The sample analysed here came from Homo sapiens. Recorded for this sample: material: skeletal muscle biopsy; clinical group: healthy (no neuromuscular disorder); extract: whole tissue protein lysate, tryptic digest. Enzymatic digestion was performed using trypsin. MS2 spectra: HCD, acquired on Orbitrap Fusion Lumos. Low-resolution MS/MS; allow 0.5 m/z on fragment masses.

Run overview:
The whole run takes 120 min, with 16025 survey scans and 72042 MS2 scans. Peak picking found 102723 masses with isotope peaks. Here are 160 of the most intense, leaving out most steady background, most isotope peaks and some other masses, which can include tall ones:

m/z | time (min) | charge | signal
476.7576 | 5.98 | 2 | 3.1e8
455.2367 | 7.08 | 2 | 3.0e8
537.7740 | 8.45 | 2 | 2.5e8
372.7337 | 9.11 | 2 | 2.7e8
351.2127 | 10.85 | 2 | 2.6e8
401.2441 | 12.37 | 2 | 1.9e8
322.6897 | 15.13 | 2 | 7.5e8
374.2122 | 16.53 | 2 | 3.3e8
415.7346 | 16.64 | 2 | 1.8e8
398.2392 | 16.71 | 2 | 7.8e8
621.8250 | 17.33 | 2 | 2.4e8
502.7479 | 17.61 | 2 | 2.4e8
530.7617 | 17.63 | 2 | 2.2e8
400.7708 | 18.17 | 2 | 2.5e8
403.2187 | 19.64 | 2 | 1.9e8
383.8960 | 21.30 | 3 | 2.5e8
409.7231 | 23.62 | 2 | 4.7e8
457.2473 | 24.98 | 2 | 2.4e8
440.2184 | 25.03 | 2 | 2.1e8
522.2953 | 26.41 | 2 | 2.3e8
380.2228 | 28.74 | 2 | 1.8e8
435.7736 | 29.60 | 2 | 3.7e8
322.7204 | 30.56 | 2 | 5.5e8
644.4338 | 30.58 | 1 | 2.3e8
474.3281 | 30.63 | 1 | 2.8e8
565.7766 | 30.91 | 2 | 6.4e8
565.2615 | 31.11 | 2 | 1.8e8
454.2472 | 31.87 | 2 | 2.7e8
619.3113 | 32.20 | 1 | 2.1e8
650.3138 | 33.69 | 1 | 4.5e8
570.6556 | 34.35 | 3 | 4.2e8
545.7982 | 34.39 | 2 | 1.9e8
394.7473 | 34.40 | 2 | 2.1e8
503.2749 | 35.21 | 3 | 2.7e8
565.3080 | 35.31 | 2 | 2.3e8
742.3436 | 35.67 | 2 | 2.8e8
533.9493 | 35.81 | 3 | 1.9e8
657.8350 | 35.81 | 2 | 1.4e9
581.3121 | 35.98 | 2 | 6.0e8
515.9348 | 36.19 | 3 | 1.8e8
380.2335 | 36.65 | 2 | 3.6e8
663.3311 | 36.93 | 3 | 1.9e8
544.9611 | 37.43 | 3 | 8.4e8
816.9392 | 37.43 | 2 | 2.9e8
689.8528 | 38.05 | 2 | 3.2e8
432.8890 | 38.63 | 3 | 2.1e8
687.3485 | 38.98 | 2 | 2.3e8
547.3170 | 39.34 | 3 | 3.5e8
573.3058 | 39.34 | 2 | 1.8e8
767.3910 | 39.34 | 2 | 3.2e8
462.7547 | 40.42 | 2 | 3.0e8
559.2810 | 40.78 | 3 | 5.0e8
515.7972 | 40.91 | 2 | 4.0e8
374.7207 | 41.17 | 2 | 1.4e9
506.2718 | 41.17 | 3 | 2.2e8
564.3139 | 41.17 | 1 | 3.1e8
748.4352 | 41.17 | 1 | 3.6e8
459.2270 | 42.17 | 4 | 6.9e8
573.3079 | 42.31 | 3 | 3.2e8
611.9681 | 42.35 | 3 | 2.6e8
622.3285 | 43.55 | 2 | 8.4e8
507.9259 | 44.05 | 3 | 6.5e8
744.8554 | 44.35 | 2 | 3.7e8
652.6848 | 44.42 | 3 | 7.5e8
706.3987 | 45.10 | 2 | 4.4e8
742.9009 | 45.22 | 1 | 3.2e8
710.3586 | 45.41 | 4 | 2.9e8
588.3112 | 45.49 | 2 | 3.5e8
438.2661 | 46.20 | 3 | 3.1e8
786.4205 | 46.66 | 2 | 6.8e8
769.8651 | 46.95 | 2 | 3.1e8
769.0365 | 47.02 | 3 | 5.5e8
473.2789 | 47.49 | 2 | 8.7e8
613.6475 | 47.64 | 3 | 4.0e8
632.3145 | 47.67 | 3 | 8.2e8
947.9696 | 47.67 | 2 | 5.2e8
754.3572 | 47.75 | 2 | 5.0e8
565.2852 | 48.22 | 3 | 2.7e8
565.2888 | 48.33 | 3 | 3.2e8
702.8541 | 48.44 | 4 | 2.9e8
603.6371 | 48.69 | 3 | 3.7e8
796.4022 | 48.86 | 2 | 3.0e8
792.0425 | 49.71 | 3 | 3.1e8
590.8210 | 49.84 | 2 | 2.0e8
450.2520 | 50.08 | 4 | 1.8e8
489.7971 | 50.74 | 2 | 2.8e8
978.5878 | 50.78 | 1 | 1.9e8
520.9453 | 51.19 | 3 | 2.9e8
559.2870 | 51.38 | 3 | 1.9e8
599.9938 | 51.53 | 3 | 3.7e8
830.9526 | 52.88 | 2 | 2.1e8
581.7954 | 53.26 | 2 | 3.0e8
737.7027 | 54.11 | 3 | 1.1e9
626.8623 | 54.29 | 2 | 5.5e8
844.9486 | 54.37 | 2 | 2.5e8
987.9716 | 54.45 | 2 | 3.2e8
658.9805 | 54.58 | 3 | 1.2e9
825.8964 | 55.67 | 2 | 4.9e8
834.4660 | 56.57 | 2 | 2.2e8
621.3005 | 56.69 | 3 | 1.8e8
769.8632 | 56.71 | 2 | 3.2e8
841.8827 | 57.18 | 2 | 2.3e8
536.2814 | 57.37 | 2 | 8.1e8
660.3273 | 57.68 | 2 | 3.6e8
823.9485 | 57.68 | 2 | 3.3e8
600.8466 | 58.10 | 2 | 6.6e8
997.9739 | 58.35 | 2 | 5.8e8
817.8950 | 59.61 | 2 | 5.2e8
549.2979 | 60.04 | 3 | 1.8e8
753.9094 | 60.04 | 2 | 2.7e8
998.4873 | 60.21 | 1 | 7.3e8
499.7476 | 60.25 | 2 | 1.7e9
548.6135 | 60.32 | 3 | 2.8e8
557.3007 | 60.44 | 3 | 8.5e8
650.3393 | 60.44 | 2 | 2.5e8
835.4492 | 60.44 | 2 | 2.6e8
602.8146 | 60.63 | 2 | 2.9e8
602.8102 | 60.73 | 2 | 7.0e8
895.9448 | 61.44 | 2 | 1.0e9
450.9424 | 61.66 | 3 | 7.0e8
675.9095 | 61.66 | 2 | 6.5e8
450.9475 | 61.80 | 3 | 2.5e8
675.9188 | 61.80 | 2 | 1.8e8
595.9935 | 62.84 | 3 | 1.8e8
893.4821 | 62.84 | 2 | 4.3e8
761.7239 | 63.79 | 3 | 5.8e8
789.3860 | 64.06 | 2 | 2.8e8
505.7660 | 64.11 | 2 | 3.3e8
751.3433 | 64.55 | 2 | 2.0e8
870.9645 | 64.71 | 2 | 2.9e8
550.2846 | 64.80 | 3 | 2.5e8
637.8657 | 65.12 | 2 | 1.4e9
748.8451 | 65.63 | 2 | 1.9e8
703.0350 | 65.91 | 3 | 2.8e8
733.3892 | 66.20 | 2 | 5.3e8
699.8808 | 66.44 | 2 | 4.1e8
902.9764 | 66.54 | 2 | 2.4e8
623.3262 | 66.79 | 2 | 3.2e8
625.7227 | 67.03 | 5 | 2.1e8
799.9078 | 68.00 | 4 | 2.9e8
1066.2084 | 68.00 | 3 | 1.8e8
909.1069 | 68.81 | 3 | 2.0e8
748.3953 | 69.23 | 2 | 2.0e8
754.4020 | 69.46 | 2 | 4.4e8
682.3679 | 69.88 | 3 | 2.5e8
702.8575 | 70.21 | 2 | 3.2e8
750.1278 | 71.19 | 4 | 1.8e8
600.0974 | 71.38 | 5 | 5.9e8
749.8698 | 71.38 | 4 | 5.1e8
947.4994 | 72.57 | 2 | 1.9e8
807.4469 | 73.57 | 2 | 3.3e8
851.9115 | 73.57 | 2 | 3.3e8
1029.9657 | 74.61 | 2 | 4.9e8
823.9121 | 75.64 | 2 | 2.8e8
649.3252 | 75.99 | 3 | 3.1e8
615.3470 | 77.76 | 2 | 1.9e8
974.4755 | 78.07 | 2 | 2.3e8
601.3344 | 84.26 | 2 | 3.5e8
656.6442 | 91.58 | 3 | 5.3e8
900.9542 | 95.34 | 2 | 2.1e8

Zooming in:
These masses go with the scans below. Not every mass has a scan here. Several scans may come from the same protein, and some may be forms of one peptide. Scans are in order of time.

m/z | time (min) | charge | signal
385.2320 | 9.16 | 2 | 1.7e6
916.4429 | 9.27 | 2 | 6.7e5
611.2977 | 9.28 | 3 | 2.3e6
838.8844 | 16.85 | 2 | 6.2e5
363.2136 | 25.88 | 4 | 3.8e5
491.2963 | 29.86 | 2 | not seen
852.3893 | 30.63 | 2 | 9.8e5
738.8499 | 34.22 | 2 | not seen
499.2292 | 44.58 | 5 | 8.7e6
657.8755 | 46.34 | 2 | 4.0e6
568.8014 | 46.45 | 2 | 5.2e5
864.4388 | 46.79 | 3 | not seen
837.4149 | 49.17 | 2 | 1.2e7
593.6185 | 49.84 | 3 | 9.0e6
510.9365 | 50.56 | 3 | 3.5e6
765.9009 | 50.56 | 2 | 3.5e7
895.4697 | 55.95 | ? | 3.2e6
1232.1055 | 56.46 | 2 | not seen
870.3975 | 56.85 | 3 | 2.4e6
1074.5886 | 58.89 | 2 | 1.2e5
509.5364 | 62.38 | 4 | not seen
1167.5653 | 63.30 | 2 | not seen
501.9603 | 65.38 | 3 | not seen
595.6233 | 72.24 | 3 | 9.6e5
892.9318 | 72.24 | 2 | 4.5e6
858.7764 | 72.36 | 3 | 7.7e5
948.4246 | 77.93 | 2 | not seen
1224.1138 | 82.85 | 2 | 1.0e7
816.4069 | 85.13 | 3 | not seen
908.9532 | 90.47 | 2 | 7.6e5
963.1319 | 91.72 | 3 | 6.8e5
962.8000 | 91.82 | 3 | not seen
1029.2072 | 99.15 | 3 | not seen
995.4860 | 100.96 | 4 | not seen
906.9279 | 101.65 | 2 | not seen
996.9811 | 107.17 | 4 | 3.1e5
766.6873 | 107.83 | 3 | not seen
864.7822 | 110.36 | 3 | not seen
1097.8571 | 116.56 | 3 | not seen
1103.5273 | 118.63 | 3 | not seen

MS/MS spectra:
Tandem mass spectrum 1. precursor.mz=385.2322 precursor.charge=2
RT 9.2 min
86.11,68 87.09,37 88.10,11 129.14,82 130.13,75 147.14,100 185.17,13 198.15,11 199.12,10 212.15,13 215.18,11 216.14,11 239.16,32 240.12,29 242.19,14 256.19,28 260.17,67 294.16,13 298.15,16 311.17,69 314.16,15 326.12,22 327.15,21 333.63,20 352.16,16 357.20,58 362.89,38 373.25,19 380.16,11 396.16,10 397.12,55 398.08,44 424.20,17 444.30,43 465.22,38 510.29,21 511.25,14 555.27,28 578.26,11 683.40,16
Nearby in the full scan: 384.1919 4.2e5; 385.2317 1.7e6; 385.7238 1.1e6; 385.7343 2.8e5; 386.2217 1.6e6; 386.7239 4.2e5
Identified fragments:
86.11  imm(L/I)
129.14  y1-H2O
147.14  y1
198.15  b2
242.19  y2-H2O
260.17  y2
298.15  a3
326.12  b3
373.25  y3
380.16  b4-NH3
397.12  b4
444.30  y4
510.29  b5
Potential peptides: {"NT(-h2o)QAILK": 0.85}
Source protein: Myosin-1 (MYH1, P12882)

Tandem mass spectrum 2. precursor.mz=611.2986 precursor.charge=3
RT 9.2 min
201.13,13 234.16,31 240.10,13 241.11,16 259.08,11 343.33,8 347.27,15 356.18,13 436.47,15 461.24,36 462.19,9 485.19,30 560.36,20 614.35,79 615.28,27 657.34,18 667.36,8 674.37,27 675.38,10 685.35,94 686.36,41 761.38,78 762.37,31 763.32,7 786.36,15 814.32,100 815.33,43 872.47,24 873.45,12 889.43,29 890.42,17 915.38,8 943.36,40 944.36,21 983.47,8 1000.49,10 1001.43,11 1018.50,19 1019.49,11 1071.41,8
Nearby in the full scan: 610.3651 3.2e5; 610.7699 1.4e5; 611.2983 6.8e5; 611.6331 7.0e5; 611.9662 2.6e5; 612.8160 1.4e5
Identified fragments:
234.16  y2
343.33  b6^2
347.27  y3
356.18  b3
461.24  y4
462.19  y4 isotope
485.19  b4
560.36  y5
614.35  b5
615.28  b5 isotope
657.34  y6-NH3 or a6
667.36  b6-H2O
674.37  y6
675.38  y6 isotope
685.35  b6
761.38  y7
762.37  y7 isotope
786.36  a7
814.32  b7
815.33  b7 isotope
872.47  y8-NH3
873.45  y8-NH3 isotope
889.43  y8
890.42  y8 isotope
943.36  b8
944.36  b8 isotope
1000.49  y9-H2O
1001.43  y9-NH3
1018.50  y9
1019.49  y9 isotope
1071.41  b9
Potential peptides: {"RQAEEAEEQSNVNLSK": 0.99}
Source protein: Myosin-1 (MYH1, P12882)

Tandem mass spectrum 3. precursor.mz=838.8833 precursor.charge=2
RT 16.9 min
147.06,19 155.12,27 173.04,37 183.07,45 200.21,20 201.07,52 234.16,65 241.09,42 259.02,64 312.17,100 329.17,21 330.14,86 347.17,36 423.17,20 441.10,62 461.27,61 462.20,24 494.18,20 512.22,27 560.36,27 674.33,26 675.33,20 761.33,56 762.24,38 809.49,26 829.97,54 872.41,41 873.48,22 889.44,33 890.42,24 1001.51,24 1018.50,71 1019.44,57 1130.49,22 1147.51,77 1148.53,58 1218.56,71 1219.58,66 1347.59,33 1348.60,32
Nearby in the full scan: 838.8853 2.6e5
Compared with scan 2, the neutral mass is about 155.12 Da lighter. The peaks in common include scan 2's y2, y3, y4, y5, y6, y7, y8 and y9. Moved by the same mass: that scan's b3 to 201.07 (b2 here), b4 to 330.14 (b3 here).
Identified fragments:
147.06  y1
173.04  a2
183.07  b2-H2O
201.07  b2
234.16  y2
312.17  b3-H2O
329.17  y3-H2O
330.14  b3
347.17  y3
441.10  b4-H2O
461.27  y4
462.20  y4 isotope
512.22  b5-H2O
560.36  y5
674.33  y6
761.33  y7
829.97  prec-H2O^2
889.44  y8
890.42  y8 isotope
1001.51  y9-NH3
1018.50  y9
1019.44  y9 isotope
1130.49  y10-NH3
1147.51  y10
1148.53  y10 isotope
1218.56  y11
1219.58  y11 isotope
1347.59  y12
1348.60  y12 isotope
Potential peptides: {"Q(deam)AEEAEEQSNVNLSK": 0.80, "QAEEAEEQSN(deam)VNLSK": 0.15}
Source protein: Myosin-1 (MYH1, P12882)

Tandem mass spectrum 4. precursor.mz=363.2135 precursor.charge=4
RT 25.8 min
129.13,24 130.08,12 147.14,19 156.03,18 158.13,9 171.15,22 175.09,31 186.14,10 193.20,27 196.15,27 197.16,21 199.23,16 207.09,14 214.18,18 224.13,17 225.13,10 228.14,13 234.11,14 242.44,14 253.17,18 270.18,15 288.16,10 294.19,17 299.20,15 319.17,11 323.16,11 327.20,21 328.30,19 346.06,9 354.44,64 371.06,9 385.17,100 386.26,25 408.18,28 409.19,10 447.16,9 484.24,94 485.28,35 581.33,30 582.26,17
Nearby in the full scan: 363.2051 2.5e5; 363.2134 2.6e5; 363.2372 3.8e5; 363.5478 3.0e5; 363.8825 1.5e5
Identified fragments:
175.09  y1
270.18  y2-H2O
288.16  y2
385.17  y3
386.26  y3 isotope
484.24  y9^2
Potential peptides: {"VPSKAAGST(-h2o)RQPIR": 0.45, "VPSKAAGS(-h2o)TRQPIR": 0.35}
Source protein: Supervillin (SVIL, O95425), if the peptide is right

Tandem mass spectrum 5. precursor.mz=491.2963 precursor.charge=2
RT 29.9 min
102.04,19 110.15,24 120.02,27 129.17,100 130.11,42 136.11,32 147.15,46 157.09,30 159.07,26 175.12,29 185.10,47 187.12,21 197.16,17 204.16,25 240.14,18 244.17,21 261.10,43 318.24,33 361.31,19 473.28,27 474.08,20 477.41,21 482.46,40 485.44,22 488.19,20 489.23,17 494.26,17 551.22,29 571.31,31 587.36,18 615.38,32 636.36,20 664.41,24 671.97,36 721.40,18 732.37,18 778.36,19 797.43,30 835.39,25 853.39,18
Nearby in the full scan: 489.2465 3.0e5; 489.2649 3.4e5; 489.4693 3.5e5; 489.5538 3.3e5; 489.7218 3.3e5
Identified fragments:
129.17  y1-H2O
147.15  y1
157.09  a1
185.10  b1
187.12  y2-NH3
204.16  y2
244.17  y3-NH3
261.10  y3
318.24  y4
361.31  b7^2
477.41  b4-NH3
482.46  prec-H2O^2
488.19  y6
494.26  b4
551.22  b5
587.36  y7
664.41  b6
721.40  b7
778.36  b8
797.43  y9
835.39  b9
Potential peptides: {"(fo)-RPIVGLGGGK": 0.85}
Source protein: Four and a half LIM domains protein 3 (FHL3, Q13643)

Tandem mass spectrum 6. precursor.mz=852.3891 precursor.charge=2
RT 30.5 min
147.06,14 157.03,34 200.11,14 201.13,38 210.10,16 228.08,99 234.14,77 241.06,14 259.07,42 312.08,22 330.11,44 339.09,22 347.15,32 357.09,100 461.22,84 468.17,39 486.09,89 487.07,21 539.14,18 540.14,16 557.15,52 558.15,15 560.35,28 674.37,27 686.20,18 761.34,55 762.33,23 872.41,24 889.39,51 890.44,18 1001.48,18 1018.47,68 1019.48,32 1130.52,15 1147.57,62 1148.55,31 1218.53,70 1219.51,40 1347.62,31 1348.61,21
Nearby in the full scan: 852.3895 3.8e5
Against scan 2, this peptide measures about 128.11 Da lighter. Shared peaks include scan 2's y2, y3, y4, y5, y6, y7, y8 and y9. Moved by the same mass: scan 2's b3 to 228.08 (b2 here), b4 to 357.09 (b3 here), b5 to 486.09 (b4 here), b6 to 557.15 (b5 here), b7 to 686.20 (b6 here).
Identified fragments:
147.06  y1
157.03  b1
200.11  a2
210.10  b2-H2O
228.08  b2
234.14  y2
339.09  b3-H2O
347.15  y3
357.09  b3
461.22  y4
468.17  b4-H2O
486.09  b4
487.07  b4 isotope
539.14  b5-H2O
557.15  b5
558.15  b5 isotope
560.35  y5
674.37  y6
686.20  b6
761.34  y7
762.33  y7 isotope
872.41  y8-NH3
889.39  y8
890.44  y8 isotope
1001.48  y9-NH3
1018.47  y9
1019.48  y9 isotope
1130.52  y10-NH3
1147.57  y10
1148.55  y10 isotope
1218.53  y11
1219.51  y11 isotope
1347.62  y12
1348.61  y12 isotope
Potential peptides: {"(fo)-QAEEAEEQSNVNLSK": 0.90}
Source protein: Myosin-1 (MYH1, P12882)

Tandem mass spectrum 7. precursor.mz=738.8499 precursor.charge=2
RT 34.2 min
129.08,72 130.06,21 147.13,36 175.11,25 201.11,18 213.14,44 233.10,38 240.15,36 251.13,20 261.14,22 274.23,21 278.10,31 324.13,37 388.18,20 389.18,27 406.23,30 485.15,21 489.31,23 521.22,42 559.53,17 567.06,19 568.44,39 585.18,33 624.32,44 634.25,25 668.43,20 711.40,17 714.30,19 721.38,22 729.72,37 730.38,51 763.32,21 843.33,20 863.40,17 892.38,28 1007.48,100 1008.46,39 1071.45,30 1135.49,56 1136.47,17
Identified fragments:
129.08  y1-H2O
147.13  y1
213.14  b2
261.14  y2-NH3
278.10  y2
324.13  b3-H2O
388.18  y3-H2O
389.18  y3-NH3
406.23  y3
521.22  y4
568.44  y9^2
585.18  b5
634.25  y5
668.43  y11^2
714.30  b6
729.72  prec-H2O^2
763.32  y6
843.33  b7
892.38  y7
1007.48  y8
1008.46  y8 isotope
1071.45  b9
1135.49  y9
1136.47  y9 isotope
Potential peptides: {"(fo)-IAEKDEEIDQMK": 0.85}
Source protein: Myosin-1 (MYH1, P12882)

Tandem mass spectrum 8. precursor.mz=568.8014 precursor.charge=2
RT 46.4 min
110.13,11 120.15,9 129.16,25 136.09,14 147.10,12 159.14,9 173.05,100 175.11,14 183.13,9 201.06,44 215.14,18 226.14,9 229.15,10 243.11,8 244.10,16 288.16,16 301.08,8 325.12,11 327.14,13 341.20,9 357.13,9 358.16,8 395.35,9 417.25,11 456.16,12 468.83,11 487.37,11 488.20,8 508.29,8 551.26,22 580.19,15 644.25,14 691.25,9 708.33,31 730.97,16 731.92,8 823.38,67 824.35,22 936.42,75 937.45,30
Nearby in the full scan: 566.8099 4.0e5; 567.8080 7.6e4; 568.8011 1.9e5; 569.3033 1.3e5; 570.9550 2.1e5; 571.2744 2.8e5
Identified fragments:
136.09  imm(Y)
173.05  a2
175.11  y1
183.13  b2-H2O
201.06  b2
288.16  y2
417.25  y3
468.83  y7^2
580.19  y4
708.33  y5
823.38  y6
824.35  y6 isotope
936.42  y7
937.45  y7 isotope
Potential peptides: {"SIIDQYELR": 0.99}
Source protein: Beta-taxilin (TXLNB, Q8N3L3)

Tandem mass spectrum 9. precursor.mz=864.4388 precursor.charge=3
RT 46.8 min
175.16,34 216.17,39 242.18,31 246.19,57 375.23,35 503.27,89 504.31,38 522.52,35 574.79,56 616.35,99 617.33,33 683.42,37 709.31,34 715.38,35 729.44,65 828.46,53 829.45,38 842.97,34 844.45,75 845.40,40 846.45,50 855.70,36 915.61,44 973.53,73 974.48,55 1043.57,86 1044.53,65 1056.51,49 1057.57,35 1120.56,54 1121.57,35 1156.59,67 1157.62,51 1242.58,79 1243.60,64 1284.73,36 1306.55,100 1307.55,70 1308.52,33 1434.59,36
Identified fragments:
175.16  y1
246.19  y2
375.23  y3
503.27  y4
504.31  y4 isotope
522.52  b9^2
616.35  y5
617.33  y5 isotope
715.38  b6
729.44  y6
828.46  b7
844.45  y7
845.40  y7 isotope
915.61  b8
973.53  y8
974.48  y8 isotope
1043.57  b9
1120.56  y9
1121.57  y9 isotope
1156.59  b10
1157.62  b10 isotope
1284.73  b11
1306.55  y11
1307.55  y11 isotope
1434.59  y12
Potential peptides: {"KKLETDISQIQGEM(ox)EDIIQEAR selected as M+1": 0.90}
Source protein: Myosin-1 (MYH1, P12882)

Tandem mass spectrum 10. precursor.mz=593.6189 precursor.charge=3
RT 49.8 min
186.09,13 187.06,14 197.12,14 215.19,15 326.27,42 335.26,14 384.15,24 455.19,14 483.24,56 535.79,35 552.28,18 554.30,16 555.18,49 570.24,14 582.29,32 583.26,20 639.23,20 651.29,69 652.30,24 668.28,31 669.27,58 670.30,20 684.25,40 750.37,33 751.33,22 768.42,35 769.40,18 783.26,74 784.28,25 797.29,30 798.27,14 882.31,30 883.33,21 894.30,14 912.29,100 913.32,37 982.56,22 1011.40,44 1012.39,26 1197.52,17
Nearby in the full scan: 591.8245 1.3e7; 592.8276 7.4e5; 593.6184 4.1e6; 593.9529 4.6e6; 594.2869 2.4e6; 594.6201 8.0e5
Identified fragments:
197.12  b2
326.27  b7-H2O^2
335.26  b7^2
483.24  b5
554.30  a6
582.29  b6
651.29  b7-H2O
652.30  b7-H2O isotope
669.27  b7
670.30  b7 isotope
684.25  y3
750.37  b8-H2O
768.42  b8
769.40  b8 isotope
797.29  y4
798.27  y4 isotope
894.30  y5-H2O
912.29  y5
913.32  y5 isotope
982.56  b10
1011.40  y6
1012.39  y6 isotope
1197.52  y8
Potential peptides: {"VPTANVSVVDLTC(gsh)R": 0.85}
Source protein: Glyceraldehyde-3-phosphate dehydrogenase (GAPDH, P04406)

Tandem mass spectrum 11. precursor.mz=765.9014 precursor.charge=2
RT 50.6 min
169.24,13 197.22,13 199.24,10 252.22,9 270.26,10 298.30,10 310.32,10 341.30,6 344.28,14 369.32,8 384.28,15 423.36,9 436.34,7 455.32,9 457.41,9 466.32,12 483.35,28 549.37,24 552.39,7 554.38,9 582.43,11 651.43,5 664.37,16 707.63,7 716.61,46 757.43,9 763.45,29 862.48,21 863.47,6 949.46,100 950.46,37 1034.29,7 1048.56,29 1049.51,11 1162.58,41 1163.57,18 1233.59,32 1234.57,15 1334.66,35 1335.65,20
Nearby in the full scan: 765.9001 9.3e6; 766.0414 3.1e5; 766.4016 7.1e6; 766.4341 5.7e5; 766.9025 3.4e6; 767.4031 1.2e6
Compared with scan 10, the neutral mass is about 248.05 Da lighter. Shared peaks include that scan's b2, b5 and b6. Moved by the same mass: that scan's y3 to 436.34, y4 to 549.37, y5 to 664.37, y6 to 763.45, y8 to 949.46.
Identified fragments:
169.24  a2
197.22  b2
270.26  a3
298.30  b3
341.30  a4
369.32  b4
436.34  y3
455.32  a5
466.32  b5-NH3
483.35  b5
549.37  y4
554.38  a6
582.43  b6
651.43  b7-H2O
664.37  y5
707.63  y13-H2O^2
716.61  y13^2
763.45  y6
862.48  y7
863.47  y7 isotope
949.46  y8
950.46  y8 isotope
1048.56  y9
1049.51  y9 isotope
1162.58  y10
1163.57  y10 isotope
1233.59  y11
1234.57  y11 isotope
1334.66  y12
1335.65  y12 isotope
Potential peptides: {"VPTANVSVVDLTC(cam)R": 0.99}
Source protein: Glyceraldehyde-3-phosphate dehydrogenase (GAPDH, P04406)

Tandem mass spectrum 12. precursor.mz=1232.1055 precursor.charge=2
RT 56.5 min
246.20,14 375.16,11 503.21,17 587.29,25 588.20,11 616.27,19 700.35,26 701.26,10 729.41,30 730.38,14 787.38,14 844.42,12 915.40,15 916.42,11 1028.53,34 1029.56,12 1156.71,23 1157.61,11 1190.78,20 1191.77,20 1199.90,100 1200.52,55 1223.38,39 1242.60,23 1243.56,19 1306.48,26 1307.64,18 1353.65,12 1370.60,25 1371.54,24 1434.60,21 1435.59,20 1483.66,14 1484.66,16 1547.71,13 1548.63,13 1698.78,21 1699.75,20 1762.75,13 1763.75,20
Identified fragments:
246.20  y2
375.16  y3
503.21  y4
587.29  b5
588.20  b5 isotope
616.27  y5
700.35  b6
701.26  b6 isotope
729.41  y6
730.38  y6 isotope
787.38  b7
844.42  y7
915.40  b8
916.42  b8 isotope
1028.53  b9
1029.56  b9 isotope
1156.71  b10
1157.61  b10 isotope
1223.38  prec-NH3^2
1306.48  y11
1307.64  y11 isotope
1434.60  y12
1435.59  y12 isotope
1547.71  y13
1548.63  y13 isotope
1762.75  y15
Potential peptides: {"KLETDISQIQGEM(ox)EDIIQEAR selected as M+1": 0.60, "KLETDISQ(deam)IQGEM(ox)EDIIQEAR": 0.20, "KLETDISQIQ(deam)GEM(ox)EDIIQEAR": 0.10}
Source protein: Myosin-1 (MYH1, P12882)

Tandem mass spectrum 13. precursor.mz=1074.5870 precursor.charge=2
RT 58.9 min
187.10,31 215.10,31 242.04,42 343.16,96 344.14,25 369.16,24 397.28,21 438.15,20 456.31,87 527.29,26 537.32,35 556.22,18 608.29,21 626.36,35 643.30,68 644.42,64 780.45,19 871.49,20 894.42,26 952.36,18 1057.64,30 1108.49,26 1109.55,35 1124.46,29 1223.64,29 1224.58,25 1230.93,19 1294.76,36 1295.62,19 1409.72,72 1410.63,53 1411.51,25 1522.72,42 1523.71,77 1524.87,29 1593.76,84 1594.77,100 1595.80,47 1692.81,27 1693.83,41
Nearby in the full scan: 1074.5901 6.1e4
Identified fragments:
187.10  a2
215.10  b2
343.16  b3
438.15  b4-H2O
456.31  b4
527.29  a5
537.32  b5-H2O
608.29  b6-H2O
626.36  b6
643.30  y6
780.45  y7
894.42  y8
1108.49  y10
1124.46  b11-NH3
1223.64  y11
1224.58  y11 isotope
1294.76  y12
1295.62  y12 isotope
1409.72  y13
1410.63  y13 isotope
1522.72  y14
1593.76  y15
1594.77  y15 isotope
1692.81  y16
Potential peptides: {"TLQLVALDADTINHPAQLSK": 0.99}
Source protein: Voltage-dependent L-type calcium channel subunit beta-1 (CACNB1, Q02641)

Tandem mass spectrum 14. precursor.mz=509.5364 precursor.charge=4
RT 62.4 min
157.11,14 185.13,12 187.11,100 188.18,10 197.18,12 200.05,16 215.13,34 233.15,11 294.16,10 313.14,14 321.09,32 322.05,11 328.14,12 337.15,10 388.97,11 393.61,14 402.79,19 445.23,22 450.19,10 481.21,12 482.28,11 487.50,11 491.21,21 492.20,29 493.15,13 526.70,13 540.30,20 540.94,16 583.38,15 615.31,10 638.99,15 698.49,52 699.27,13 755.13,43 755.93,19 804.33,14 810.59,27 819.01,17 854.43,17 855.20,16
Identified fragments:
187.11  a2
197.18  b2-H2O
215.13  b2
328.14  b3
445.23  y4
492.20  b9^2
526.70  y9^2
583.38  y10^2
698.49  y12^2
755.13  y13^2
819.01  y14^2
854.43  y15^2
Potential peptides: {"DVLAQITELHQNLDGLKK": 0.99}
Source protein: Laminin subunit alpha-2 (LAMA2, P24043)

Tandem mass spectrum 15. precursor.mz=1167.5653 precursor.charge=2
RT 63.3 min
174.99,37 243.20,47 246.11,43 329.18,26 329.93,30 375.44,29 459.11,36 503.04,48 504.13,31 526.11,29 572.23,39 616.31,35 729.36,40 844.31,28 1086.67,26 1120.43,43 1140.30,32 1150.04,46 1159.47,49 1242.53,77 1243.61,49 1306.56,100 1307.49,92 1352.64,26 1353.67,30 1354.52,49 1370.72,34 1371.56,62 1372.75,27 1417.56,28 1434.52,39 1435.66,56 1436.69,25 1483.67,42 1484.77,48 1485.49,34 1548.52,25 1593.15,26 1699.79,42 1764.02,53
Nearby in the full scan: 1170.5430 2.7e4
Identified fragments:
174.99  y1
243.20  b2
246.11  y2
459.11  b4
503.04  y4
572.23  b5
616.31  y5
729.36  y6
844.31  y7
1120.43  y9
1159.47  prec-NH3^2
1306.56  y11
1307.49  y11 isotope
1417.56  y12-NH3
1434.52  y12
Potential peptides: {"LETDISQIQGEM(ox)EDIIQEAR": 0.99}
Source protein: Myosin-1 (MYH1, P12882)

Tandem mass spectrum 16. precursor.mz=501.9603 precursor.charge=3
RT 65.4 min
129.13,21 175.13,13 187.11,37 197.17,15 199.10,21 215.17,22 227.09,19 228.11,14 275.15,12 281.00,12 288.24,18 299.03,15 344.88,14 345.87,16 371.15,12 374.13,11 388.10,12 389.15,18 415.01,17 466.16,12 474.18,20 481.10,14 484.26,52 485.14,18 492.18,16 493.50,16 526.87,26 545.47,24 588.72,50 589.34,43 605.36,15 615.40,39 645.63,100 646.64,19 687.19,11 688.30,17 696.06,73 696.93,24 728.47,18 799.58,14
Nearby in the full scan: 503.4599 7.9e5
Identified fragments:
129.13  y1-H2O
187.11  a2
197.17  b2-H2O
215.17  b2
275.15  y2
374.13  y6^2
466.16  y8^2
545.47  y4
615.40  b11^2
645.63  y11^2
696.06  y12^2
Potential peptides: {"LTMLDIASNR(cit)IKK": 0.70, "LTMLDIASN(deam)RIKK": 0.15}
Source protein: Protein phosphatase 1 regulatory subunit 7 (PPP1R7, Q15435)

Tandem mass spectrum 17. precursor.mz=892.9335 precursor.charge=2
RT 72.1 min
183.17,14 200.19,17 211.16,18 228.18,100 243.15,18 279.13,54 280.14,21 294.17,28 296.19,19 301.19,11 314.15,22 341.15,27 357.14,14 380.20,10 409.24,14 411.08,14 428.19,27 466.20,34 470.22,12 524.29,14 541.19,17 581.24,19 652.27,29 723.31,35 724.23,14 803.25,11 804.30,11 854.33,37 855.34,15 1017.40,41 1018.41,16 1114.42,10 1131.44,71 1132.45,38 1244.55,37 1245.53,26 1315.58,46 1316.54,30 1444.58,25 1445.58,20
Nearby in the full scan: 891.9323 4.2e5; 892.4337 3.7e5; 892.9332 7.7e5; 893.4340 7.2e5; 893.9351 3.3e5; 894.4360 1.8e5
Identified fragments:
200.19  a2
211.16  b2-NH3
228.18  b2
294.17  y2
341.15  b3
409.24  y3
428.19  y8^2
466.20  y4
470.22  b4
524.29  b5-NH3
541.19  b5
581.24  y5
652.27  y6
723.31  y7
724.23  y7 isotope
854.33  y8
855.34  y8 isotope
1017.40  y9
1018.41  y9 isotope
1114.42  y10-NH3
1131.44  y10
1132.45  y10 isotope
1244.55  y11
1245.53  y11 isotope
1315.58  y12
1316.54  y12 isotope
1444.58  y13
1445.58  y13 isotope
Potential peptides: {"LNLEAINYMAADGDFK": 0.99}
Source protein: Galectin-1 (LGALS1, P09382)

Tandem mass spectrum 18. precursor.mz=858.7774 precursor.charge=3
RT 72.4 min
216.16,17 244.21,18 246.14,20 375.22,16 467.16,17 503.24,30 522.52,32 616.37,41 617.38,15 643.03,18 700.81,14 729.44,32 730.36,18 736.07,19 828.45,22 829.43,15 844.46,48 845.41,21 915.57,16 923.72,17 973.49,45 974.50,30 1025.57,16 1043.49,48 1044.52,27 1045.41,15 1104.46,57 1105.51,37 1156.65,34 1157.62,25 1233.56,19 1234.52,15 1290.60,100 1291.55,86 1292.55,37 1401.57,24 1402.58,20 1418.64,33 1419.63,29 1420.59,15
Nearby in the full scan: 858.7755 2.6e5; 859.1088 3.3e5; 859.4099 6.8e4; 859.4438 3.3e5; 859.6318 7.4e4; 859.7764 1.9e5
Compared with scan 15, the neutral mass is about 240.19 Da heavier. Recurring here: scan 15's y2, y4, y5, y6 and y7.
Identified fragments:
246.14  y2
375.22  y3
503.24  y4
522.52  b9^2
616.37  y5
617.38  y5 isotope
643.03  b11^2
700.81  y12-H2O^2
729.44  y6
730.36  y6 isotope
736.07  b13^2
828.45  b7
829.43  b7 isotope
844.46  y7
845.41  y7 isotope
915.57  b8
923.72  b16^2
973.49  y8
974.50  y8 isotope
1025.57  b9-H2O
1043.49  b9
1044.52  b9 isotope
1104.46  y9
1105.51  y9 isotope
1156.65  b10
1157.62  b10 isotope
1233.56  y10
1234.52  y10 isotope
1290.60  y11
1291.55  y11 isotope
1401.57  y12-NH3
1402.58  y12-NH3 isotope
1418.64  y12
1419.63  y12 isotope
Potential peptides: {"KKLETDISQIQGEMEDIIQEAR": 0.99}
Source protein: Myosin-1 (MYH1, P12882)

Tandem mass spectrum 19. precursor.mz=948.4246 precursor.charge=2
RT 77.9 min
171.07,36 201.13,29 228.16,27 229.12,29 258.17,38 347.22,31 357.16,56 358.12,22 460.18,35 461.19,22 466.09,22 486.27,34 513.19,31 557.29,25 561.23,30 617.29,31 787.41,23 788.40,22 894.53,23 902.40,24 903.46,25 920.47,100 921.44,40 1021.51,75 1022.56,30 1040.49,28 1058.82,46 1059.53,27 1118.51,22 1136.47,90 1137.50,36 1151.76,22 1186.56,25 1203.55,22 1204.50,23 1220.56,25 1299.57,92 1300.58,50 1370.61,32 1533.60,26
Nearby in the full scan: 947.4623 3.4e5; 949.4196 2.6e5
Identified fragments: no ion series assigned
Potential peptides: no peptide assigned

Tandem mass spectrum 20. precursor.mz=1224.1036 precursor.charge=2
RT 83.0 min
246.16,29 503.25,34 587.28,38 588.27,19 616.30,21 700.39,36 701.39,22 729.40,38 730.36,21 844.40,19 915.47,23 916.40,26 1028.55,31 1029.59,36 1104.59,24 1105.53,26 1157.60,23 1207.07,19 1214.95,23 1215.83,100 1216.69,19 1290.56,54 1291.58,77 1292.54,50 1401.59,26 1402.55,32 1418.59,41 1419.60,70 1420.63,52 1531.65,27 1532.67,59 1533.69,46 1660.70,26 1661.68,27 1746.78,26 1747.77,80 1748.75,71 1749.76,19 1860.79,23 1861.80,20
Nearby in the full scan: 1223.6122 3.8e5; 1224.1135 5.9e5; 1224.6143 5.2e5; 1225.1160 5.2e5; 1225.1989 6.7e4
Relative to scan 18, the neutral mass is about 127.12 Da lighter. Shared peaks include that scan's y2, y4, y5, y6, y7, y9 and y11.
Identified fragments:
246.16  y2
503.25  y4
587.28  b5
588.27  b5 isotope
616.30  y5
700.39  b6
701.39  b6 isotope
729.40  y6
730.36  y6 isotope
844.40  y7
915.47  b8
916.40  b16^2
1028.55  b9
1104.59  y9
1157.60  b10
1214.95  prec-H2O^2
1290.56  y11
1401.59  y12-H2O
1402.55  y12-NH3
1419.60  y12
1420.63  y12 isotope
1532.67  y13
1533.69  y13 isotope
1660.70  y14
1661.68  y14 isotope
1747.77  y15
1748.75  y15 isotope
1860.79  y16
1861.80  y16 isotope
Potential peptides: {"KLETDISQIQ(deam)GEMEDIIQEAR": 0.80, "KLETDISQ(deam)IQGEMEDIIQEAR": 0.15}
Source protein: Myosin-1 (MYH1, P12882)

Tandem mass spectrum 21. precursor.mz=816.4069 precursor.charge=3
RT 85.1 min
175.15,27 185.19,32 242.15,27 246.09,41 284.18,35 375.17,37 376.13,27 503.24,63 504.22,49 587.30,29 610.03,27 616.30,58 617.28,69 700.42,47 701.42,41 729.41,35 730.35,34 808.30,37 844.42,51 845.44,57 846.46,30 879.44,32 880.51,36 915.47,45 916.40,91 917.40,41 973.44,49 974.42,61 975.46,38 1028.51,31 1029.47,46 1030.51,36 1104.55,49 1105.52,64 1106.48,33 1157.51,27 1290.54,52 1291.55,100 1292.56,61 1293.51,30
Identified fragments:
175.15  y1
242.15  b2
246.09  y2
375.17  y3
503.24  y4
587.30  b5
616.30  y5
617.28  y10^2
700.42  b6
729.41  y6
844.42  y7
915.47  b8
916.40  b16^2
973.44  y8
1028.51  b9
1104.55  y9
1157.51  b10
1290.54  y11
Potential peptides: {"KLETDISQIQ(deam)GEMEDIIQEAR": 0.40, "KLETDISQIQGEMEDIIQEAR selected as M+1": 0.30, "KLETDISQ(deam)IQGEMEDIIQEAR": 0.20, "KLETDISQIQGEMEDIIQ(deam)EAR": 0.05}
Source protein: Myosin-1 (MYH1, P12882)

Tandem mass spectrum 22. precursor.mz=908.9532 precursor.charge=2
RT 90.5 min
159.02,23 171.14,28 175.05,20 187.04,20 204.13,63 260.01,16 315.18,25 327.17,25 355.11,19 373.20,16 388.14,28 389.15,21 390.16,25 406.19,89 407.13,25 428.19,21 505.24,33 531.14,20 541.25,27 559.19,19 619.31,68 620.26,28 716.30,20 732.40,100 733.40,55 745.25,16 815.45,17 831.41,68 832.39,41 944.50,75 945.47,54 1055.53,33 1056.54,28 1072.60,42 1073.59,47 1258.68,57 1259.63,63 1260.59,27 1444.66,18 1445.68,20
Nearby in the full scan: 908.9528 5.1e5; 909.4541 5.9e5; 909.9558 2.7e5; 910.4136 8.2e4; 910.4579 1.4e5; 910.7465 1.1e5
Identified fragments:
159.02  imm(W)
171.14  b2
187.04  y2-NH3
204.13  y2
355.11  b4-H2O
373.20  b4
390.16  y3
541.25  b6-H2O
559.19  b6
716.30  y6
745.25  b7
815.45  y7
944.50  y8
945.47  y8 isotope
1055.53  y9-NH3
1056.54  y9-NH3 isotope
1072.60  y9
1258.68  y10
1444.66  y12
1445.68  y12 isotope
Potential peptides: {"GLSDGEWQQ(deam)VLNVWGK": 0.85}
Source protein: Myoglobin (MB, P68082, Equus caballus), a common contaminant

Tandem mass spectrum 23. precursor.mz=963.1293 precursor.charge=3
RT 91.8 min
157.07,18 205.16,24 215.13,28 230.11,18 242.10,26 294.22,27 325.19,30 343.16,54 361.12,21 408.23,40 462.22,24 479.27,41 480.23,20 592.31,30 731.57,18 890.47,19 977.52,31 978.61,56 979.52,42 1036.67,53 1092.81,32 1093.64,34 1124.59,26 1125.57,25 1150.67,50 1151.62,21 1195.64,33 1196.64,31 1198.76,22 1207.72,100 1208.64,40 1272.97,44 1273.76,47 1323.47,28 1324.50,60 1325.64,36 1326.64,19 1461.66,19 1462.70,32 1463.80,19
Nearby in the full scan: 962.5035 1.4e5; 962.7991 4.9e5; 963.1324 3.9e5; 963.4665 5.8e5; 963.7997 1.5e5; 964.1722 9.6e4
Identified fragments:
242.10  b3
294.22  y2
325.19  b4-H2O
343.16  b4
408.23  y3
462.22  y4-NH3
479.27  y4
592.31  y5
731.57  y13^2
890.47  y8
977.52  y9
978.61  y17^2
1092.81  y19^2
1124.59  y10
1195.64  y11
1196.64  y11 isotope
1198.76  y21-H2O^2
1207.72  y21^2
1272.97  y22^2
1323.47  y23^2
1324.50  y12
1325.64  y12 isotope
1461.66  y13
Potential peptides: {"AGLTMN(deam)DIDAFEFHEAFSGQILANFK": 0.30, "AGLTMNDIDAFEFHEAFSGQ(deam)ILANFK": 0.10, "AGLTMNDIDAFEFHEAFSGQILANFK selected as M+1": 0.05}
Source protein: Trifunctional enzyme subunit beta, mitochondrial (HADHB, P55084), if the peptide is right

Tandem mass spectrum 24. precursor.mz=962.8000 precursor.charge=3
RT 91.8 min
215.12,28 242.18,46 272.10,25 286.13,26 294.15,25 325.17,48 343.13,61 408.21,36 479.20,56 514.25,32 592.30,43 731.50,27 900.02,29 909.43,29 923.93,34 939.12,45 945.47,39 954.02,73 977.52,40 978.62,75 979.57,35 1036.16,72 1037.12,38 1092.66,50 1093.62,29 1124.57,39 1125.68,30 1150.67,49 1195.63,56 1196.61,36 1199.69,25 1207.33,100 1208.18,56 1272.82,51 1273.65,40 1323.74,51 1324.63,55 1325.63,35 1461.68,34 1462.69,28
Identified fragments:
242.18  b3
294.15  y2
325.17  b4-H2O
343.13  b4
408.21  y3
479.20  y4
592.30  y5
731.50  y13^2
939.12  y25^3
977.52  y9
978.62  y17^2
1036.16  y18^2
1092.66  y19^2
1124.57  y10
1125.68  y10 isotope
1195.63  y11
1196.61  y11 isotope
1207.33  y21^2
1272.82  y22^2
1324.63  y12
1325.63  y12 isotope
1461.68  y13
1462.69  y13 isotope
Potential peptides: {"AGLTMNDIDAFEFHEAFSGQILANFK": 0.99}
Source protein: Trifunctional enzyme subunit beta, mitochondrial (HADHB, P55084)

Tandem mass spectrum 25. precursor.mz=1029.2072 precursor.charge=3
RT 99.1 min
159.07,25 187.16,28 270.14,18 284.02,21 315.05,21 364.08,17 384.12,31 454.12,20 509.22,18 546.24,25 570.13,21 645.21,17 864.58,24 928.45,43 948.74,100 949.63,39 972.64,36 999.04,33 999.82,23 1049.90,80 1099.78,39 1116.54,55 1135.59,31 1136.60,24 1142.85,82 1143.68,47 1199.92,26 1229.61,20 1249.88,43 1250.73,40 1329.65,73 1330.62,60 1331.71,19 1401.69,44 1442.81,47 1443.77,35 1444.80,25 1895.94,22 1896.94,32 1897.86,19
Identified fragments:
159.07  imm(W)
187.16  b2
315.05  b3
384.12  b4-H2O
546.24  y5
570.13  b5-H2O
864.58  y16^2
948.74  y18^2
972.64  y9
999.04  y19^2
1049.90  y20^2
1135.59  y10
1136.60  y10 isotope
1142.85  y22^2
1249.88  y24^2
1329.65  y12
1330.62  y12 isotope
1442.81  y13
1443.77  y13 isotope
1895.94  y18
1896.94  y18 isotope
Potential peptides: {"DAQSWTISVTTPADAVIGHYSLLLQVSGR": 0.90}
Source protein: Protein 4.2 (EPB42, P16452)

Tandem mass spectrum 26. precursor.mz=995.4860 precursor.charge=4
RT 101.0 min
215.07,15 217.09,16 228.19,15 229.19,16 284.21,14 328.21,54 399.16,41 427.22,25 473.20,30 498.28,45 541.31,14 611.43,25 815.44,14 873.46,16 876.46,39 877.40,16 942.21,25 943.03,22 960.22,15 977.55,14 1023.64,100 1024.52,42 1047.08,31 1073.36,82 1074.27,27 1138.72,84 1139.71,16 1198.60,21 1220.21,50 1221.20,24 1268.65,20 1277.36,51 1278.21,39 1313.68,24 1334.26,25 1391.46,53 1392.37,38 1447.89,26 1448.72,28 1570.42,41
Identified fragments:
215.07  b2
228.19  y2-H2O
229.19  y2-NH3
328.21  b3
427.22  b4
498.28  b5
541.31  y5
611.43  b6
873.46  y8
876.46  y15^2
942.21  y16^2
1023.64  y17^2
1047.08  y26^3
1073.36  y18^2
1138.72  y19^2
1198.60  y11
1220.21  y20^2
1268.65  y21-H2O^2
1277.36  y21^2
1313.68  y12
1334.26  y22^2
1391.46  b23^2 or y23^2
1570.42  y26^2
Potential peptides: {"VDIVAINDPFIDLN(deam)YMVYMFQYDSTHGKFHGTVK": 0.45, "VDIVAINDPFIDLNYMVYMFQYDSTHGKFHGTVK selected as M+1": 0.40, "VDIVAIN(deam)DPFIDLNYMVYMFQYDSTHGKFHGTVK": 0.05}
Source protein: Glyceraldehyde-3-phosphate dehydrogenase (GAPDH, P04406)

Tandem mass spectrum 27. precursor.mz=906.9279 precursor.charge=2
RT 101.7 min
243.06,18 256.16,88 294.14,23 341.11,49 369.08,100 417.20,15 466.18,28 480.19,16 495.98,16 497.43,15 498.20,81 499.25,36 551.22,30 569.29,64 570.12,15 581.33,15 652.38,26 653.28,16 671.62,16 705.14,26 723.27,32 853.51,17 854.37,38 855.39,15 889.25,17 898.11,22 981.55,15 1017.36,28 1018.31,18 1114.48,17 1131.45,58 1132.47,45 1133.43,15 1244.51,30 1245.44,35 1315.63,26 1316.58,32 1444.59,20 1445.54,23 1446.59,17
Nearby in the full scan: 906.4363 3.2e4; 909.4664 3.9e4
Relative to scan 17, this peptide measures about 27.99 Da heavier. Recurring here: scan 17's y6, y7, y8, y9, y10, y11, y12 and y13. Moved by the same mass: scan 17's b2 to 256.16, b3 to 369.08, b4 to 498.20, b5 to 569.29.
Identified fragments:
256.16  b2
294.14  y2
341.11  a3
369.08  b3
466.18  y4
480.19  b4-H2O
498.20  b4
499.25  b4 isotope
551.22  b5-H2O
569.29  b5
570.12  b5 isotope
581.33  y5
652.38  y6
723.27  y7
854.37  y8
855.39  y8 isotope
898.11  prec-H2O^2
1017.36  y9
1018.31  y9 isotope
1114.48  y10-NH3
1131.45  y10
1132.47  y10 isotope
1244.51  y11
1315.63  y12
1444.59  y13
1445.54  y13 isotope
Potential peptides: {"(fo)-LNLEAINYMAADGDFK": 0.85}
Source protein: Galectin-1 (LGALS1, P09382)

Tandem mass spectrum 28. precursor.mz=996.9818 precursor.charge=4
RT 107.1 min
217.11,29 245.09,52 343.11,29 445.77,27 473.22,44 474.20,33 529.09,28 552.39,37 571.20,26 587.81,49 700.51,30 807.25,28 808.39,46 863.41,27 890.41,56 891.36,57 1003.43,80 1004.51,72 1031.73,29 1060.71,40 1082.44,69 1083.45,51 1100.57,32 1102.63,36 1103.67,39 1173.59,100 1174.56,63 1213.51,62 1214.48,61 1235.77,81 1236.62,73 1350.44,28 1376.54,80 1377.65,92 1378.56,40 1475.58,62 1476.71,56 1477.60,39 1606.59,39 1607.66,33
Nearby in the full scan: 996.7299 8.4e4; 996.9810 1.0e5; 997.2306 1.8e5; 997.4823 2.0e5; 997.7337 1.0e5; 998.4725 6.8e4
Identified fragments:
445.77  b9^2
529.09  y5
587.81  b12^2
807.25  y7
890.41  b9
1003.43  b10
1082.44  y9
1083.45  y9 isotope
1102.63  b11
1103.67  y28^3
1173.59  b12
1174.56  b12 isotope
1213.51  y10
1376.54  y11
1475.58  y12
1476.71  y12 isotope
1606.59  y13
1607.66  y13 isotope
Potential peptides: {"AAFNSGKVDIVAINDPFIDLNYMVYMFQYDSTHGK selected as M+1": 0.75, "AAFNSGKVDIVAINDPFIDLNYMVYMFQ(deam)YDSTHGK": 0.05}
Source protein: Glyceraldehyde-3-phosphate dehydrogenase (GAPDH, P04406)

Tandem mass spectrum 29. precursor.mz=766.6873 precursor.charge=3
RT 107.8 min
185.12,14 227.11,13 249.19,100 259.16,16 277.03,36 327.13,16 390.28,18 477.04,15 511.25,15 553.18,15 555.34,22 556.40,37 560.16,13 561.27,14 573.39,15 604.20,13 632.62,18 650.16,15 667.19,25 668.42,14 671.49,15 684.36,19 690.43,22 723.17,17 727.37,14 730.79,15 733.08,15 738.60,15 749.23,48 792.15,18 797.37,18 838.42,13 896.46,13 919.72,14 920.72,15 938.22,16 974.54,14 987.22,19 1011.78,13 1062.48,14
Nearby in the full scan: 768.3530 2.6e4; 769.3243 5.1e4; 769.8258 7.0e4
Identified fragments: no ion series assigned
Potential peptides: no confident match

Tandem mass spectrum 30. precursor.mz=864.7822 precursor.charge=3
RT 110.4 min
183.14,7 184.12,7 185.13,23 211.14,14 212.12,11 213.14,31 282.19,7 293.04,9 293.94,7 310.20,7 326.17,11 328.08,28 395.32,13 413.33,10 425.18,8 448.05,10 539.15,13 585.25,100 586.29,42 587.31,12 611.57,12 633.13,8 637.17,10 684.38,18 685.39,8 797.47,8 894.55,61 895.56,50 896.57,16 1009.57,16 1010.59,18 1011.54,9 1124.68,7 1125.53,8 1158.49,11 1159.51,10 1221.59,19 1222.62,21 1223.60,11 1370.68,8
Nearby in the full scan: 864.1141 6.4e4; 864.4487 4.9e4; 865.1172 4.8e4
Identified fragments:
185.13  a2
213.14  b2
326.17  b3
395.32  b4-H2O
413.33  b4
448.05  y8^2
585.25  y5
586.29  y5 isotope
611.57  y11^2
684.38  y6
685.39  y6 isotope
797.47  y7
894.55  y8
1009.57  y9
1124.68  y10
1221.59  y11
Potential peptides: {"VLLSICSLLCDPNPDDPLVPEIAR": 0.90}
Source protein: Ubiquitin-conjugating enzyme E2 D3 (UBE2D3, P61077) (or a close relative)

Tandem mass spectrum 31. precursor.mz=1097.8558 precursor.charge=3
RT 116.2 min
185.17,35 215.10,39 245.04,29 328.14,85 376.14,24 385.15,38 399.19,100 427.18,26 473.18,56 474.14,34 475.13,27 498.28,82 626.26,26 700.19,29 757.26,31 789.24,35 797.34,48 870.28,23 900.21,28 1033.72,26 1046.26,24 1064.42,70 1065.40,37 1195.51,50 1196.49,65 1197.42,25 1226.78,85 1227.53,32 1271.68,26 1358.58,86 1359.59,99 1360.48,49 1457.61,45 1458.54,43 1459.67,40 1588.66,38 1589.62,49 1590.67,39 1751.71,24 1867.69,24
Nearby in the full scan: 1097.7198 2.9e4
Identified fragments:
215.10  b2
328.14  b3
399.19  a4
427.18  b4
498.28  b5
626.26  y6-H2O
1065.40  y9
1196.49  y10
1197.42  y10 isotope
1226.78  y20^2
1359.59  y11
1360.48  y11 isotope
1589.62  y13
1590.67  y13 isotope
Potential peptides: {"VDIVAINDPFIDLNYMVYMFQ(-nh3)YDSTHGK": 0.35}
Source protein: Glyceraldehyde-3-phosphate dehydrogenase (GAPDH, P04406), if the peptide is right

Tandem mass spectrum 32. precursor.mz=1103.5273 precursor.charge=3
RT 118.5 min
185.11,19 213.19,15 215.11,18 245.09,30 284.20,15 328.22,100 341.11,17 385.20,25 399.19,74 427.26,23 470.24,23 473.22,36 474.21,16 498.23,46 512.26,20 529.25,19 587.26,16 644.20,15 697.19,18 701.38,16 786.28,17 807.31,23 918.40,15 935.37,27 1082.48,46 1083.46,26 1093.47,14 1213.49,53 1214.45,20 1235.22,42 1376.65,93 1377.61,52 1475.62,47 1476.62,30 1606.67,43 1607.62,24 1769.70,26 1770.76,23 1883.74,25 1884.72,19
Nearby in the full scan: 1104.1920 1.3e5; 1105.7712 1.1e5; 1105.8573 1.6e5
Identified fragments:
215.11  b2
328.22  b3
341.11  y3
399.19  a4
427.26  b4
470.24  a5
498.23  b5
512.26  y5-NH3
529.25  y5
644.20  y6
807.31  y7
918.40  y8-NH3
935.37  y8
1082.48  y9
1083.46  y9 isotope
1213.49  y10
1214.45  y10 isotope
1235.22  y20^2
1376.65  y11
1377.61  y11 isotope
1475.62  y12
1476.62  y12 isotope
1606.67  y13
1607.62  y13 isotope
1769.70  y14
1770.76  y14 isotope
1883.74  y15
1884.72  y15 isotope
Potential peptides: {"VDIVAINDPFIDLNYMVYMFQYDSTHGK": 0.99}
Source protein: Glyceraldehyde-3-phosphate dehydrogenase (GAPDH, P04406)

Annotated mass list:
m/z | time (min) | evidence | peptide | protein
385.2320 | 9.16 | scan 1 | NT(-h2o)QAILK | MYH1
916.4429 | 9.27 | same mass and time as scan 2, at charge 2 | RQAEEAEEQSNVNLSK | MYH1
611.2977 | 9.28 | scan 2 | RQAEEAEEQSNVNLSK | MYH1
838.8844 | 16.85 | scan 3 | Q(deam)AEEAEEQSNVNLSK (site uncertain) | MYH1
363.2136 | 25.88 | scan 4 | VPSKAAGST(-h2o)RQPIR (only a guess) | SVIL, if the peptide is right
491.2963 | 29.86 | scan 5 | (fo)-RPIVGLGGGK | FHL3
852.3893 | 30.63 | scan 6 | (fo)-QAEEAEEQSNVNLSK | MYH1
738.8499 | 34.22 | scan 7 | (fo)-IAEKDEEIDQMK | MYH1
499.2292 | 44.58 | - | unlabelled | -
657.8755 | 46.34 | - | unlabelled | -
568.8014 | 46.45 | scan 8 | SIIDQYELR | TXLNB
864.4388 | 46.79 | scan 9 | KKLETDISQIQGEM(ox)EDIIQEAR selected as M+1 | MYH1
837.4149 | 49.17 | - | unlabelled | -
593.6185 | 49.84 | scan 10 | VPTANVSVVDLTC(gsh)R | GAPDH
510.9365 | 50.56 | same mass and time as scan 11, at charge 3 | VPTANVSVVDLTC(cam)R | GAPDH
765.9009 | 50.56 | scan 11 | VPTANVSVVDLTC(cam)R | GAPDH
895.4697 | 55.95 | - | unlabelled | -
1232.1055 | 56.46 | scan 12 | KLETDISQIQGEM(ox)EDIIQEAR selected as M+1 (modification uncertain) | MYH1
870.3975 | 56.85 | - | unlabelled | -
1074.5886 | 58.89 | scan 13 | TLQLVALDADTINHPAQLSK | CACNB1
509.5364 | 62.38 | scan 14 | DVLAQITELHQNLDGLKK | LAMA2
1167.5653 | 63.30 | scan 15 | LETDISQIQGEM(ox)EDIIQEAR | MYH1
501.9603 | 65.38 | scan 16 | LTMLDIASNR(cit)IKK (site uncertain) | PPP1R7
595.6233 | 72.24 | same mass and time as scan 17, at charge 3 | LNLEAINYMAADGDFK | LGALS1
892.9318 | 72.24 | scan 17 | LNLEAINYMAADGDFK | LGALS1
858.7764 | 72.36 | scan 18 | KKLETDISQIQGEMEDIIQEAR | MYH1
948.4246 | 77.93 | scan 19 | unlabelled | -
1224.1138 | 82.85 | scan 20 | KLETDISQIQ(deam)GEMEDIIQEAR (site uncertain) | MYH1
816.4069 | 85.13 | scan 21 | KLETDISQIQ(deam)GEMEDIIQEAR (modification uncertain) | MYH1
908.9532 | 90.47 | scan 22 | GLSDGEWQQ(deam)VLNVWGK | MB of Equus caballus, a contaminant
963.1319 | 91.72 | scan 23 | AGLTMN(deam)DIDAFEFHEAFSGQILANFK (only a guess) | HADHB, if the peptide is right
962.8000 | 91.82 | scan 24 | AGLTMNDIDAFEFHEAFSGQILANFK | HADHB
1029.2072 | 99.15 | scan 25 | DAQSWTISVTTPADAVIGHYSLLLQVSGR | EPB42
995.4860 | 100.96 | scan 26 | VDIVAINDPFIDLN(deam)YMVYMFQYDSTHGKFHGTVK (modification uncertain) | GAPDH
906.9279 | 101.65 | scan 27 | (fo)-LNLEAINYMAADGDFK | LGALS1
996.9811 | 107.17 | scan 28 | AAFNSGKVDIVAINDPFIDLNYMVYMFQYDSTHGK selected as M+1 (uncertain) | GAPDH
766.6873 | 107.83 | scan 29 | unlabelled | -
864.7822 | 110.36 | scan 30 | VLLSICSLLCDPNPDDPLVPEIAR | UBE2D3 (or a close relative)
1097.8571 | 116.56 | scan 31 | VDIVAINDPFIDLNYMVYMFQ(-nh3)YDSTHGK (only a guess) | GAPDH, if the peptide is right
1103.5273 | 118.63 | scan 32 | VDIVAINDPFIDLNYMVYMFQYDSTHGK | GAPDH

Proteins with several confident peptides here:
- Scans 1, 2, 3, 6, 7, 9, 12, 15, 18, 20 and 21: 7 peptides of Myosin-1 (MYH1, P12882). These scans cover residues 1580-1591, 1649-1655, 1732-1753 and 1884-1899 of its 1939 residues.
- Scans 10, 11, 26, 28 and 32: 4 peptides of Glyceraldehyde-3-phosphate dehydrogenase (GAPDH, P04406). These scans cover residues 21-61 and 235-248 of its 335 residues. Scan 31 may belong here too.